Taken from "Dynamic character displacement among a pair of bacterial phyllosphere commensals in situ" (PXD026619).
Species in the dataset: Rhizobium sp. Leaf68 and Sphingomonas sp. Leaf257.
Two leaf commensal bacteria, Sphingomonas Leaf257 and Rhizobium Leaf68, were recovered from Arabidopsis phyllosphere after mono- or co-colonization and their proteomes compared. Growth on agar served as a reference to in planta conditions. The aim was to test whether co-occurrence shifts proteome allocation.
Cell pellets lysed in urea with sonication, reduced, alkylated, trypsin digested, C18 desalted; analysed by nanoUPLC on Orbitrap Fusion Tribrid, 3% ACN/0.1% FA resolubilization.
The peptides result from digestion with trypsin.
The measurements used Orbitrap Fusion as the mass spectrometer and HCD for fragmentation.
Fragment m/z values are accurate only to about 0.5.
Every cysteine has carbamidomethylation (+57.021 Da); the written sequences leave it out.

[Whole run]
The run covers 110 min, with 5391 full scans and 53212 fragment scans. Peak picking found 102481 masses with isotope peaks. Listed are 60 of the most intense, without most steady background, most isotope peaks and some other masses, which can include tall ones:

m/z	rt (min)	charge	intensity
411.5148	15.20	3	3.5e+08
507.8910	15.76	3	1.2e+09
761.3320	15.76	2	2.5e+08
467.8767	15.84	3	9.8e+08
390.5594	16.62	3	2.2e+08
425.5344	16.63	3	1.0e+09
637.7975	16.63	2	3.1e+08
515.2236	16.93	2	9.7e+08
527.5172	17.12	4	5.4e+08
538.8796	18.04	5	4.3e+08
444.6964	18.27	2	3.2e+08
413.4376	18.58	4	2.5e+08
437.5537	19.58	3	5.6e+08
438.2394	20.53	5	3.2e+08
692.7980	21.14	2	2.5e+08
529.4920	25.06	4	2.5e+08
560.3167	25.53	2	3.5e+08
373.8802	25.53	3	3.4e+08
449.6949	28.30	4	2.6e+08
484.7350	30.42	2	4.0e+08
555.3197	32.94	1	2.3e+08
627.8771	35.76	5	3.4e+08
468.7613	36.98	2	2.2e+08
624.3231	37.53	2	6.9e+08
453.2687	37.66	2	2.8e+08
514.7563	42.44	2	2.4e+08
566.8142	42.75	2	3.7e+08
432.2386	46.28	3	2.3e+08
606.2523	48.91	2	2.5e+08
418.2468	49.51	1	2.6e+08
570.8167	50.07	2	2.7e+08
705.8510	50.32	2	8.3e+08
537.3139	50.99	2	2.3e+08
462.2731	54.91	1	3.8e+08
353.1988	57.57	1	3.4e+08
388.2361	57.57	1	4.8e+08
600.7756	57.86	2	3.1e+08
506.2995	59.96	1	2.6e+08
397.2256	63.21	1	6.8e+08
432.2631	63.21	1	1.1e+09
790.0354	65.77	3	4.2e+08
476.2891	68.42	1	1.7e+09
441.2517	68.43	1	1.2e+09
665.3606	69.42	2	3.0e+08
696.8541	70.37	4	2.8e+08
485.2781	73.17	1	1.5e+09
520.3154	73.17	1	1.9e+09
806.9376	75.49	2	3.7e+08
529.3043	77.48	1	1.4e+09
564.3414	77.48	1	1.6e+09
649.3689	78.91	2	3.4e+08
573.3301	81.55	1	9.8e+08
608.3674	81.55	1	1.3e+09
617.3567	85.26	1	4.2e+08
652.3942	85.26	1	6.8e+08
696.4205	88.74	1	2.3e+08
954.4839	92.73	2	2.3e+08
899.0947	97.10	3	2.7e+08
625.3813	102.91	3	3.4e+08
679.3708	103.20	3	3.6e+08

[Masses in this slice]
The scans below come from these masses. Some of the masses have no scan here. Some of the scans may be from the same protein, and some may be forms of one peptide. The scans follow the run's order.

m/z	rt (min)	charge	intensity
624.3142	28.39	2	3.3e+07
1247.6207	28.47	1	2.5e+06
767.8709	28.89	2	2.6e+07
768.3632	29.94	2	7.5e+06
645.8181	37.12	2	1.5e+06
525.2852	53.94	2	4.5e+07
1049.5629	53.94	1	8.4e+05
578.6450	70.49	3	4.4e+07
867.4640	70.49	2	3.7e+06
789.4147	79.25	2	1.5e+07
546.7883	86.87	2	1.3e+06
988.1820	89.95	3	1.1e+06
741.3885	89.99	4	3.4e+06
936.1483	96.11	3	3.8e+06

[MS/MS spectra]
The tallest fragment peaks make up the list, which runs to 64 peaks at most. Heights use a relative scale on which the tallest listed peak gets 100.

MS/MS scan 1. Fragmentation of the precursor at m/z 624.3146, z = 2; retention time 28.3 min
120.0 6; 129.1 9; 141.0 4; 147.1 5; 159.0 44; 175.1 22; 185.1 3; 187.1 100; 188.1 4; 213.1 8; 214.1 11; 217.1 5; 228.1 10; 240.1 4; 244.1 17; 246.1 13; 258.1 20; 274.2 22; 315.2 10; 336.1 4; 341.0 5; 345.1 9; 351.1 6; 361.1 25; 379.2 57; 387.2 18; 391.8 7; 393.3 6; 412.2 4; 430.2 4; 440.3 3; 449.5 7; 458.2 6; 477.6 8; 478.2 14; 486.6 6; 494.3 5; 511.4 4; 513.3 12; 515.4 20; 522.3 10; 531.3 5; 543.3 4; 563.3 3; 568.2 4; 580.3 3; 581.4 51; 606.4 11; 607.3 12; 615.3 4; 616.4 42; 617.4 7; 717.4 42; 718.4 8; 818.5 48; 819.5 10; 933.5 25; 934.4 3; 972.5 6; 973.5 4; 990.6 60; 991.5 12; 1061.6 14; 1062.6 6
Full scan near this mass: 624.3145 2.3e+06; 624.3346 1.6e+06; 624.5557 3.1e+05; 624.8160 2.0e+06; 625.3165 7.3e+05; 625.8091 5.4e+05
Fragment annotation: 159.0 a2, 175.1 y1, 187.1 b2, 240.1 b3-18, 258.1 b3, 274.2 y2, 315.2 b4, 387.2 y3, 412.2 b5-18, 430.2 b5, 513.3 b6-18, 515.4 y4, 522.3 y10-18(2+), 616.4 y5, 617.4 y5 iso1, 717.4 y6, 718.4 y6 iso1, 818.5 y7, 819.5 y7 iso1, 933.5 y8, 934.4 y8 iso1, 972.5 y9-18, 990.6 y9, 991.5 y9 iso1, 1061.6 y10, 1062.6 y10 iso1
Candidates:
1) DAAGDTTTQIVR (prob. 0.99)
Source protein: 2-oxoglutarate dehydrogenase E1 component (N4G62_02840, A0ABU5LM14, Sphingomonas sanguinis)

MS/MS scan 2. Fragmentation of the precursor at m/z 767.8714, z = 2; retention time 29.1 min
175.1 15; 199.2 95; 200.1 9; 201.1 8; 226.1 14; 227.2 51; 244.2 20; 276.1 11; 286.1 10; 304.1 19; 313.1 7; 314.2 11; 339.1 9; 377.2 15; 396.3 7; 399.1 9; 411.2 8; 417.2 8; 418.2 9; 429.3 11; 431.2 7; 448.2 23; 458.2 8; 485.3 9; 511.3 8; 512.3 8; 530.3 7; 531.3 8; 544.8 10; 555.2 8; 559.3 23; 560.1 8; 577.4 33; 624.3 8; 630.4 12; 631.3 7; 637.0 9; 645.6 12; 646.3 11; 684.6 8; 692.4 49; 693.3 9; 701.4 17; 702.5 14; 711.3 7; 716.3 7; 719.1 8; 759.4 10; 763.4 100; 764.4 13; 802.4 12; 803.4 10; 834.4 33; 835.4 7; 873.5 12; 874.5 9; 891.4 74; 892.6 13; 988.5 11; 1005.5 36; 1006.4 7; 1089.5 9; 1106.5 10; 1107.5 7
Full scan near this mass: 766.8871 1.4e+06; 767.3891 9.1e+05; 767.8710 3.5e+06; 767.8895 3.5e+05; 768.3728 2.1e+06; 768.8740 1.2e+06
Fragment annotation: 175.1 y1, 199.2 a2, 227.2 b2, 276.1 y2, 314.2 b3, 377.2 y3, 411.2 b4-18, 429.3 b4, 431.2 y4-17, 448.2 y4, 530.3 b5, 559.3 y5-18, 560.1 y5-18 iso1, 577.4 y5, 692.4 y6, 693.3 y6 iso1, 701.4 b7, 711.3 y14(2+), 763.4 y7, 764.4 y7 iso1, 834.4 y8, 835.4 y8 iso1, 891.4 y9, 892.6 y9 iso1, 988.5 y10-17, 1005.5 y10, 1006.4 y10 iso1, 1089.5 y11-17, 1106.5 y11, 1107.5 y11 iso1
Candidates:
1) LLSDTNGAADEATTR (prob. 0.99)
Source protein: 2-oxoglutarate dehydrogenase E1 component (N4G62_02840, A0ABU5LM14, Sphingomonas sanguinis)

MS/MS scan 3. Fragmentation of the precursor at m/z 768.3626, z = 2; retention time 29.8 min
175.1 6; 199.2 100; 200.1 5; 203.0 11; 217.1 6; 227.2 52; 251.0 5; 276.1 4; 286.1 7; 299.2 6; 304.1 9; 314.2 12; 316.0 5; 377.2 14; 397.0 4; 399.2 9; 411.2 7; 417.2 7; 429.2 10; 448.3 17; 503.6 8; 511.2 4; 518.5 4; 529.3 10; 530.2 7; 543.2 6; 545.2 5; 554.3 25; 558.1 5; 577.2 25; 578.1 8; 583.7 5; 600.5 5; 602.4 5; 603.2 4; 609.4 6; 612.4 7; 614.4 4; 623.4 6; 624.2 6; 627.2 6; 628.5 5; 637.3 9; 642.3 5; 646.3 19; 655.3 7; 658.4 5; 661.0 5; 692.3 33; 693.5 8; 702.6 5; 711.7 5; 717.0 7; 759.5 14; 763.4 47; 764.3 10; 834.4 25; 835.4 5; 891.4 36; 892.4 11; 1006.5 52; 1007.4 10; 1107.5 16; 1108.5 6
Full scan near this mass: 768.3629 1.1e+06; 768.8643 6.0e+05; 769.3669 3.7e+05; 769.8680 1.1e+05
Compared with scan 2, the neutral mass is about 0.98 Da heavier. The peaks in common include scan 2's y2, y3, y4, y5, y6, y7, y8 and y9.
Fragment annotation: 175.1 y1, 199.2 a2, 227.2 b2, 276.1 y2, 314.2 b3, 377.2 y3, 411.2 b4-18, 429.2 b4, 448.3 y4, 554.3 y11(2+), 577.2 y5, 578.1 y5 iso1, 646.3 y13-18(2+), 655.3 y13(2+), 692.3 y6, 759.5 precursor-18(2+), 763.4 y7, 764.3 y7 iso1, 834.4 y8, 835.4 y8 iso1, 891.4 y9, 892.4 y9 iso1, 1006.5 y10, 1007.4 y10 iso1, 1107.5 y11, 1108.5 y11 iso1
Candidates:
1) LLSDTN[+0.9840]GAADEATTR (prob. 0.99)
Source protein: 2-oxoglutarate dehydrogenase E1 component (N4G62_02840, A0ABU5LM14, Sphingomonas sanguinis)

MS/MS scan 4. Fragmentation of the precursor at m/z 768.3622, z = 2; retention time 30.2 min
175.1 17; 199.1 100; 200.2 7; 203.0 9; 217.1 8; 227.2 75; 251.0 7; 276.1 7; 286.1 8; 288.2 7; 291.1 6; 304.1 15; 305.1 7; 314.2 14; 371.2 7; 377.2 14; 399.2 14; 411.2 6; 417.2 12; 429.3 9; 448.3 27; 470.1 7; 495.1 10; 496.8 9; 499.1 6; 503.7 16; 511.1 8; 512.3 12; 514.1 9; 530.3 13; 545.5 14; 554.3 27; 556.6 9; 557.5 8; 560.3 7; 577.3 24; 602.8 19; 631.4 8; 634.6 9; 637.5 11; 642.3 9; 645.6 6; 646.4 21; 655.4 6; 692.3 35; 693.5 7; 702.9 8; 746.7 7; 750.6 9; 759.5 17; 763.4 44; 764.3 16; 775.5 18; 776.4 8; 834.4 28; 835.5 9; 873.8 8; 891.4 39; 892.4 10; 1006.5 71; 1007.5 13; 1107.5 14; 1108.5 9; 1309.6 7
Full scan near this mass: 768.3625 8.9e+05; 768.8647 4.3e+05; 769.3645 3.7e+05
The same precursor as scan 3 and at about the same time. Shared peaks include scan 3's y6, y7, y8, y9, y10, y11, y11(2+) and y13(2+).
Fragment annotation: 175.1 y1, 199.1 a2, 227.2 b2, 276.1 y2, 286.1 a3, 314.2 b3, 377.2 y3, 411.2 b4-18, 429.3 b4, 448.3 y4, 503.7 y10(2+), 512.3 b5-18, 530.3 b5, 554.3 y11(2+), 560.3 y5-17, 577.3 y5, 602.8 y12-18(2+), 655.4 y13(2+), 692.3 y6, 693.5 y6 iso1, 702.9 y14-18(2+), 759.5 precursor-18(2+), 763.4 y7, 764.3 y7 iso1, 834.4 y8, 835.5 y8 iso1, 891.4 y9, 892.4 y9 iso1, 1006.5 y10, 1007.5 y10 iso1, 1107.5 y11, 1108.5 y11 iso1, 1309.6 y13
Candidates:
1) LLSDTN[+0.9840]GAADEATTR (prob. 0.90)
Source protein: 2-oxoglutarate dehydrogenase E1 component (N4G62_02840, A0ABU5LM14, Sphingomonas sanguinis)

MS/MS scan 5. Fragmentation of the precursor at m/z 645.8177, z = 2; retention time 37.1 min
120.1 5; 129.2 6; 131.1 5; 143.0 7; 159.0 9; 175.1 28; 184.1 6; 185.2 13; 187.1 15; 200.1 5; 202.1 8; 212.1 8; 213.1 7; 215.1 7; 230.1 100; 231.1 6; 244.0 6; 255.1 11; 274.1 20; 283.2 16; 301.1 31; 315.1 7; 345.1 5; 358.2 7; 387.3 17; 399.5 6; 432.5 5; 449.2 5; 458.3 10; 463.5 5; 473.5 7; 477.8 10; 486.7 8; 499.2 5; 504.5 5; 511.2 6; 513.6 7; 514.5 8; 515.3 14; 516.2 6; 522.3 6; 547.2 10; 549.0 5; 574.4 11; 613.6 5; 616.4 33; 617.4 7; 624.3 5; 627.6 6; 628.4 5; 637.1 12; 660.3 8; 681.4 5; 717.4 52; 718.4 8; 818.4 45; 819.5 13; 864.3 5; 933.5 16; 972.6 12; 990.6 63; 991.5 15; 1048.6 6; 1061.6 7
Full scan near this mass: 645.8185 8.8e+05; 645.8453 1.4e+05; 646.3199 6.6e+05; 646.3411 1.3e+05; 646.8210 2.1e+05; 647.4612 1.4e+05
Against scan 1, the neutral mass is about 43.01 Da heavier. Recurring here: that scan's y3, y4, y5, y6, y7, y8, y9 and y10. Shifted by that mass: scan 1's b2 to 230.1, b3 to 301.1, b4 to 358.2.
Fragment annotation: 131.1 a1, 159.0 b1, 175.1 y1, 202.1 a2, 212.1 b2-18, 230.1 b2, 274.1 y2, 283.2 b3-18, 301.1 b3, 358.2 b4, 387.3 y3, 458.3 y8-18(2+), 515.3 y4, 516.2 y4 iso1, 616.4 y5, 617.4 y5 iso1, 637.1 precursor-18(2+), 717.4 y6, 718.4 y6 iso1, 818.4 y7, 819.5 y7 iso1, 933.5 y8, 972.6 y9-18, 990.6 y9, 991.5 y9 iso1, 1061.6 y10
Candidates:
1) [+43.0058]-DAAGDTTTQIVR (prob. 0.85)
Source protein: 2-oxoglutarate dehydrogenase E1 component (N4G62_02840, A0ABU5LM14, Sphingomonas sanguinis)

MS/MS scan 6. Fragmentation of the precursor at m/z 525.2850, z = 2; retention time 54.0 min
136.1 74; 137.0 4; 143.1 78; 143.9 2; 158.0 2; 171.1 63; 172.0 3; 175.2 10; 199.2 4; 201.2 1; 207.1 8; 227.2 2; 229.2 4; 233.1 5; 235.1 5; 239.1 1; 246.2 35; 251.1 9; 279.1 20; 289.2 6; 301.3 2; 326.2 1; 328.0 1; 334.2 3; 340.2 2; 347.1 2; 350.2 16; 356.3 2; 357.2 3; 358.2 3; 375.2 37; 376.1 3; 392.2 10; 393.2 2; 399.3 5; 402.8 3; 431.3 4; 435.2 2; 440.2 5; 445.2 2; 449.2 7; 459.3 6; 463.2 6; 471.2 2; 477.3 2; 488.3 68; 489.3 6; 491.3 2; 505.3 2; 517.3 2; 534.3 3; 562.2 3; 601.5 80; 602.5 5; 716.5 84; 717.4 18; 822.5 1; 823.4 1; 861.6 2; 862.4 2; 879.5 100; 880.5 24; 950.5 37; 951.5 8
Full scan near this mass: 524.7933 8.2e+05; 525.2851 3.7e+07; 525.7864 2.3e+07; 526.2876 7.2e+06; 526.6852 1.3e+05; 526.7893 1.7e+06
Fragment annotation: 136.1 imm. Y, 143.1 a2, 171.1 b2, 175.2 y1, 229.2 y2-17, 246.2 y2, 334.2 b3, 350.2 y6-18(2+) or y6-17(2+), 357.2 y3-18, 358.2 y3-17, 375.2 y3, 376.1 y3 iso1, 431.3 b4-18, 440.2 y7(2+), 449.2 b4, 488.3 y4, 489.3 y4 iso1, 534.3 a5, 562.2 b5, 601.5 y5, 602.5 y5 iso1, 716.5 y6, 717.4 y6 iso1, 862.4 y7-17, 879.5 y7, 880.5 y7 iso1, 950.5 y8, 951.5 y8 iso1
Candidates:
1) VAYDLIEAR (prob. 0.99)
Source protein: 2-oxoglutarate dehydrogenase E1 component (N4G62_02840, A0ABU5LM14, Sphingomonas sanguinis)

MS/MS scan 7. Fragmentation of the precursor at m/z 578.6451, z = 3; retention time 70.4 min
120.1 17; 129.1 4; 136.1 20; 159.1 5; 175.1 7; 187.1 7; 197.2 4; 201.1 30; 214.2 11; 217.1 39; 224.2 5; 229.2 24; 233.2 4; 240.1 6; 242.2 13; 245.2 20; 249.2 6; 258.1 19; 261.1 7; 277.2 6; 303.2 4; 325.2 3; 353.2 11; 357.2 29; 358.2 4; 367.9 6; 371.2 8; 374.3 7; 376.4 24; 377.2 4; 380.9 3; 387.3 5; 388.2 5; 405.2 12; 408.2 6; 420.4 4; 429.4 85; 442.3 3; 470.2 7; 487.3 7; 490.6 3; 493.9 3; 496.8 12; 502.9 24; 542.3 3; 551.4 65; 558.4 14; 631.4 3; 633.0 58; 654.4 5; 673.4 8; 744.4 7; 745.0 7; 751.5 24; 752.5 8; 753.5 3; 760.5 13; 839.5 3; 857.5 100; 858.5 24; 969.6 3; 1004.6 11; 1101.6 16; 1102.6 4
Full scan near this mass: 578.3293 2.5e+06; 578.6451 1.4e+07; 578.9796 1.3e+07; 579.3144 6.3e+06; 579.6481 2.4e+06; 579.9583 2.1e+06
Fragment annotation: 120.1 imm. F, 136.1 imm. Y, 175.1 y1, 201.1 a2, 229.2 b2, 303.2 y2, 357.2 b3, 358.2 b3 iso1, 374.3 y3, 380.9 y7(2+), 429.4 y8(2+), 442.3 a4, 470.2 b4, 487.3 y4, 502.9 y9(2+) or y13(3+), 542.3 y10-18(2+), 551.4 y10(2+), 558.4 y5, 633.0 y11(2+), 673.4 y6, 760.5 y7, 857.5 y8, 858.5 y8 iso1, 1004.6 y9, 1101.6 y10, 1102.6 y10 iso1
Candidates:
1) VEQLYPFPSDALAKR (prob. 0.99)
Source protein: 2-oxoglutarate dehydrogenase E1 component (N4G62_02840, A0ABU5LM14, Sphingomonas sanguinis)

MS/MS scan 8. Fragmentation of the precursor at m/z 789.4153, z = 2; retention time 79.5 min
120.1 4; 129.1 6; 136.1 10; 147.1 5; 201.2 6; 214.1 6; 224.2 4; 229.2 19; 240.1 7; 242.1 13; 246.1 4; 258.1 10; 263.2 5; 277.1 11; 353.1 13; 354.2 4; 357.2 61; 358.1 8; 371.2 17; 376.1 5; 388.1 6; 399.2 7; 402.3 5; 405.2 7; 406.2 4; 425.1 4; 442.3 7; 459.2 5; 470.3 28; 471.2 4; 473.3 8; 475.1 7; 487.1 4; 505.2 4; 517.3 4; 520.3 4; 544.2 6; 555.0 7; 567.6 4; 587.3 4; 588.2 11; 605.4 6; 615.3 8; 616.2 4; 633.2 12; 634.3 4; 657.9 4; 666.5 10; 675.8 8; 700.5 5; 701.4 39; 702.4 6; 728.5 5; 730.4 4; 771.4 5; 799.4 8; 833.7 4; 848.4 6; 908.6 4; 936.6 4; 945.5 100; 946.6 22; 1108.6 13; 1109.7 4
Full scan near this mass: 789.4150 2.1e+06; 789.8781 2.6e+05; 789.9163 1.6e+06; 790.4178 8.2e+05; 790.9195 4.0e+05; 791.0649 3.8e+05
Relative to scan 7, this peptide measures about 156.10 Da lighter. The peaks in common include scan 7's b2, b3 and b4. Shifted by that mass: that scan's y2 to 147.1 (y1 here), y5 to 402.3 (y4 here), y6 to 517.3 (y5 here), y8 to 701.4 (y7 here), y9 to 848.4 (y8 here).
Fragment annotation: 120.1 imm. F, 129.1 y1-18, 136.1 imm. Y, 147.1 y1, 229.2 b2, 357.2 b3, 358.1 b3 iso1, 402.3 y4, 442.3 a4, 470.3 b4, 471.2 b4 iso1, 473.3 y9(2+), 517.3 y5, 555.0 y10(2+), 587.3 y6-17, 605.4 a5, 615.3 b5-18, 616.2 b5-18 iso1, 633.2 b5, 634.3 b5 iso1, 666.5 y12-18(2+), 675.8 y12(2+), 701.4 y7, 730.4 b6, 848.4 y8, 945.5 y9, 946.6 y9 iso1, 1108.6 y10, 1109.7 y10 iso1
Candidates:
1) VEQLYPFPSDALAK (prob. 0.99)
Source protein: 2-oxoglutarate dehydrogenase E1 component (N4G62_02840, A0ABU5LM14, Sphingomonas sanguinis)

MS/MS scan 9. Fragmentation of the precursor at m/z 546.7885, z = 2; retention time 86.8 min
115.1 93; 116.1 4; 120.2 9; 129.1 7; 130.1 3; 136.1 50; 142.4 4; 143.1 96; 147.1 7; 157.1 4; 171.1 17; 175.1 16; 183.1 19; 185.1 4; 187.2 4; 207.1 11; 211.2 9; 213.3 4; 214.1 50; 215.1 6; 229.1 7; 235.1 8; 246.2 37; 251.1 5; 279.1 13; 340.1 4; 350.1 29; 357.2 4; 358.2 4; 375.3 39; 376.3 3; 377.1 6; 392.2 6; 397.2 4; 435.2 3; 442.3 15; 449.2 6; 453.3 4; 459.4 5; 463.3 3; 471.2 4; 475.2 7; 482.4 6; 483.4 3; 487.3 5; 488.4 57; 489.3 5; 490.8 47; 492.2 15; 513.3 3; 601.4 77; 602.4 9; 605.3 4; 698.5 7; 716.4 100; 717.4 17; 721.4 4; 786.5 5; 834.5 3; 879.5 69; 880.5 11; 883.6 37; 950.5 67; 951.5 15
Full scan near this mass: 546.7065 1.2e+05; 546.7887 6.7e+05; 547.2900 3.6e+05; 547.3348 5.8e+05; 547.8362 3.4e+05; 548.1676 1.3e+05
Against scan 6, this peptide measures about 43.01 Da heavier. Shared peaks include that scan's y1, y2, y3, y4, y5, y6, y7 and y8. Shifted by that mass: that scan's b2 to 214.1, b3 to 377.1, b4 to 492.2, b5 to 605.3.
Fragment annotation: 115.1 a1, 136.1 imm. Y, 143.1 b1, 157.1 y1-18, 175.1 y1, 214.1 b2, 229.1 y2-17, 246.2 y2, 357.2 y3-18, 358.2 y3-17, 375.3 y3, 376.3 y3 iso1, 377.1 b3, 471.2 y4-17, 488.4 y4, 489.3 y4 iso1, 492.2 b4, 601.4 y5, 602.4 y5 iso1, 605.3 b5, 698.5 y6-18, 716.4 y6, 717.4 y6 iso1, 879.5 y7, 880.5 y7 iso1, 950.5 y8, 951.5 y8 iso1
Candidates:
1) [+43.0058]-VAYDLIEAR (prob. 0.90)
Source protein: 2-oxoglutarate dehydrogenase E1 component (N4G62_02840, A0ABU5LM14, Sphingomonas sanguinis)

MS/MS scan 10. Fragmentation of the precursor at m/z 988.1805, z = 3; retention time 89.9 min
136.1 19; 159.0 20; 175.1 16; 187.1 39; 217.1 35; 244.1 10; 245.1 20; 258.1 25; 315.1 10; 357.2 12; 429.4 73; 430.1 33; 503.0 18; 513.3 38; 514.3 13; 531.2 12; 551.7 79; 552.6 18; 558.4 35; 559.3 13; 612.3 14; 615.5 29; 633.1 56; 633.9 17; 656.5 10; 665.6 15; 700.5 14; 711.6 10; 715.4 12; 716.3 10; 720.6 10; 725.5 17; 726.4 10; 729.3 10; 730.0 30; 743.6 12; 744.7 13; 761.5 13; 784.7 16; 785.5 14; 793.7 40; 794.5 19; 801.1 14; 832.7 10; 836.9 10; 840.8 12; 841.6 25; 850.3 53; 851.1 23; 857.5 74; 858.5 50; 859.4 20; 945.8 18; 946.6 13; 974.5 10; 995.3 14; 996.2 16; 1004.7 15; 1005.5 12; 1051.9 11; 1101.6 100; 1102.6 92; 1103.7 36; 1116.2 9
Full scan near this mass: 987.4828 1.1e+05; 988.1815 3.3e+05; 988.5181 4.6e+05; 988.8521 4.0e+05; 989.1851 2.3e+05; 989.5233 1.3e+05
Against scan 7, the neutral mass is about 1228.61 Da heavier. Recurring here: scan 7's y1, y5, y8, y8(2+), y9, y10 and y11(2+). Shifted by that mass, divided by the ion's charge: that scan's y7(2+) to 995.3 (y17(2+) here).
Fragment annotation: 136.1 imm. Y, 159.0 a2, 175.1 y1, 187.1 b2, 258.1 b3, 315.1 b4, 429.4 y8(2+), 503.0 y9(2+) or y13(3+), 531.2 b6, 558.4 y5, 559.3 y5 iso1, 615.5 b12(2+), 633.1 y11(2+), 715.4 b8-18, 720.6 b14-18(2+), 729.3 b14(2+), 793.7 b15(2+), 850.3 b16(2+), 857.5 y8, 858.5 y8 iso1, 945.8 y16(2+), 974.5 b10, 995.3 y17(2+), 1004.7 y9, 1005.5 y9 iso1, 1051.9 y18(2+), 1101.6 y10
Candidates:
1) DAAGDTTTQIVRVEQLYPFPSDALAKR (prob. 0.99)
Source protein: 2-oxoglutarate dehydrogenase E1 component (N4G62_02840, A0ABU5LM14, Sphingomonas sanguinis)

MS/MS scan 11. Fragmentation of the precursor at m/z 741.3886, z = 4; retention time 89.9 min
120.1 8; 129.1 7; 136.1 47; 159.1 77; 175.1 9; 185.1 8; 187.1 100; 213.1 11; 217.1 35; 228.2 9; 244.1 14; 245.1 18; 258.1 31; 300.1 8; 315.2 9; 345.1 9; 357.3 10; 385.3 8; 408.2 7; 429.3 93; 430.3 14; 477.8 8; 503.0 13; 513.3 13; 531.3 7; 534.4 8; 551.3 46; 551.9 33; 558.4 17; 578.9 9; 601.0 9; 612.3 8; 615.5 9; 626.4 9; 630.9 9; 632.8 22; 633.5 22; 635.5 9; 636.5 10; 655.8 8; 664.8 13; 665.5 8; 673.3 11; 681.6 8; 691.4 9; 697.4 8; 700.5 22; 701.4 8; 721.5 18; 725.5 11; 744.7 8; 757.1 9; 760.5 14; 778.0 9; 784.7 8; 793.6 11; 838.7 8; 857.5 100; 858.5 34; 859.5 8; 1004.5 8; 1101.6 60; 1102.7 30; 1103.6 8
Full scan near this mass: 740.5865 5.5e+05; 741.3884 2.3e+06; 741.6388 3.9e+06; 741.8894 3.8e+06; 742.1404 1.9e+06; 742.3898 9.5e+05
Same neutral mass as scan 10, in a different charge state and at about the same time. The peaks in common include that scan's b15(2+), y1, y5, y8, y8(2+), y9, y10 and y11(2+).
Fragment annotation: 120.1 imm. F, 136.1 imm. Y, 159.1 a2, 175.1 y1, 187.1 b2, 258.1 b3, 315.2 b4, 357.3 y3-17, 429.3 y8(2+), 503.0 y9(2+) or y13(3+), 513.3 b6-18, 531.3 b6, 551.3 y10(2+), 558.4 y5, 578.9 y15(3+), 615.5 b12(2+), 630.9 y16(3+), 632.8 y11(2+), 655.8 b13-18(2+), 664.8 b13(2+), 673.3 y6, 760.5 y7, 778.0 y20(3+), 793.6 b15(2+), 857.5 y8, 858.5 y8 iso1, 1004.5 y9, 1101.6 y10, 1102.7 y10 iso1
Candidates:
1) DAAGDTTTQIVRVEQLYPFPSDALAKR (prob. 0.99)
Source protein: 2-oxoglutarate dehydrogenase E1 component (N4G62_02840, A0ABU5LM14, Sphingomonas sanguinis)

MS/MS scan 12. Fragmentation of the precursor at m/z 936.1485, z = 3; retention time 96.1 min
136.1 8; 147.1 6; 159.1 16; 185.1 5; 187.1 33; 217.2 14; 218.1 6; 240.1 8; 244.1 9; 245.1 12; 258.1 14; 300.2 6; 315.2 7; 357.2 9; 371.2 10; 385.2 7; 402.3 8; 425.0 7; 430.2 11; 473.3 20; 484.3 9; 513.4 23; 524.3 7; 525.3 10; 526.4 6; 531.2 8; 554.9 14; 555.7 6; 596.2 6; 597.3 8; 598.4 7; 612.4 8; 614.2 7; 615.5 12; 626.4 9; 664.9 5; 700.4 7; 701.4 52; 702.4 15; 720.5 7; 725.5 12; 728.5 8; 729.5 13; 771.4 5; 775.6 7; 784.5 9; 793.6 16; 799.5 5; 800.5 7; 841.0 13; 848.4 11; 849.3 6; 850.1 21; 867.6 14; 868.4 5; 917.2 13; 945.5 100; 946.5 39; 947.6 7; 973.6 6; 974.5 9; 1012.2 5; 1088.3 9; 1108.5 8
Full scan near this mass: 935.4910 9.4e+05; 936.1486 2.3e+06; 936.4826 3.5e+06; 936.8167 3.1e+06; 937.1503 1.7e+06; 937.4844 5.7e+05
Against scan 10, the neutral mass is about 156.10 Da lighter. Recurring here: that scan's b3, b4, b6, b10, b12(2+), b14(2+), b15(2+) and b16(2+). Shifted by that mass, divided by the ion's charge: scan 10's y5 to 402.3 (y4 here), y8 to 701.4 (y7 here), y9 to 848.4 (y8 here), y10 to 945.5 (y9 here), y11(2+) to 554.9 (y10(2+) here).
Fragment annotation: 136.1 imm. Y, 147.1 y1, 159.1 a2, 187.1 b2, 240.1 b3-18, 258.1 b3, 315.2 b4, 385.2 y4-17, 402.3 y4, 430.2 b5, 473.3 y9(2+), 531.2 b6, 554.9 y10(2+), 614.2 b7-18, 615.5 b12(2+), 664.9 b13(2+), 701.4 y7, 702.4 y7 iso1, 720.5 b14-18(2+), 729.5 b14(2+), 784.5 b15-18(2+), 793.6 b15(2+), 841.0 b16-18(2+), 848.4 y8, 849.3 y8 iso1, 850.1 b16(2+), 867.6 y15(2+), 917.2 y16(2+), 945.5 y9, 946.5 y9 iso1, 973.6 y17(2+), 974.5 b10, 1088.3 y19(2+), 1108.5 y10
Candidates:
1) DAAGDTTTQIVRVEQLYPFPSDALAK (prob. 0.99)
Source protein: 2-oxoglutarate dehydrogenase E1 component (N4G62_02840, A0ABU5LM14, Sphingomonas sanguinis)

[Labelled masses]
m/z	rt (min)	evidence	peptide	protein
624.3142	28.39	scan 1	DAAGDTTTQIVR	2-oxoglutarate dehydrogenase E1 component (A0ABU5LM14)
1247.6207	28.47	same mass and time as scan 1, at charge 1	DAAGDTTTQIVR	2-oxoglutarate dehydrogenase E1 component (A0ABU5LM14)
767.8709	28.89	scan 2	LLSDTNGAADEATTR	2-oxoglutarate dehydrogenase E1 component (A0ABU5LM14)
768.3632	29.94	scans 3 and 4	LLSDTN[+0.9840]GAADEATTR	2-oxoglutarate dehydrogenase E1 component (A0ABU5LM14)
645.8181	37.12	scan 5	[+43.0058]-DAAGDTTTQIVR	2-oxoglutarate dehydrogenase E1 component (A0ABU5LM14)
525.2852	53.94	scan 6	VAYDLIEAR	2-oxoglutarate dehydrogenase E1 component (A0ABU5LM14)
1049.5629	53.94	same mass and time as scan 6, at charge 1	VAYDLIEAR	2-oxoglutarate dehydrogenase E1 component (A0ABU5LM14)
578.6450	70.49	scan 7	VEQLYPFPSDALAKR	2-oxoglutarate dehydrogenase E1 component (A0ABU5LM14)
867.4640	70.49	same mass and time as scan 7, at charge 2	VEQLYPFPSDALAKR	2-oxoglutarate dehydrogenase E1 component (A0ABU5LM14)
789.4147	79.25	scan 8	VEQLYPFPSDALAK	2-oxoglutarate dehydrogenase E1 component (A0ABU5LM14)
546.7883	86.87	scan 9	[+43.0058]-VAYDLIEAR	2-oxoglutarate dehydrogenase E1 component (A0ABU5LM14)
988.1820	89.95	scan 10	DAAGDTTTQIVRVEQLYPFPSDALAKR	2-oxoglutarate dehydrogenase E1 component (A0ABU5LM14)
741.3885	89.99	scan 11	DAAGDTTTQIVRVEQLYPFPSDALAKR	2-oxoglutarate dehydrogenase E1 component (A0ABU5LM14)
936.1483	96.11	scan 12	DAAGDTTTQIVRVEQLYPFPSDALAK	2-oxoglutarate dehydrogenase E1 component (A0ABU5LM14)

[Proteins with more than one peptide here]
- Scans 1, 2, 3, 4, 5, 6, 7, 8, 9, 10, 11 and 12: 7 peptides of 2-oxoglutarate dehydrogenase E1 component (N4G62_02840, A0ABU5LM14, Sphingomonas sanguinis). These scans cover residues 832-846 and 854-889 of its 992 residues.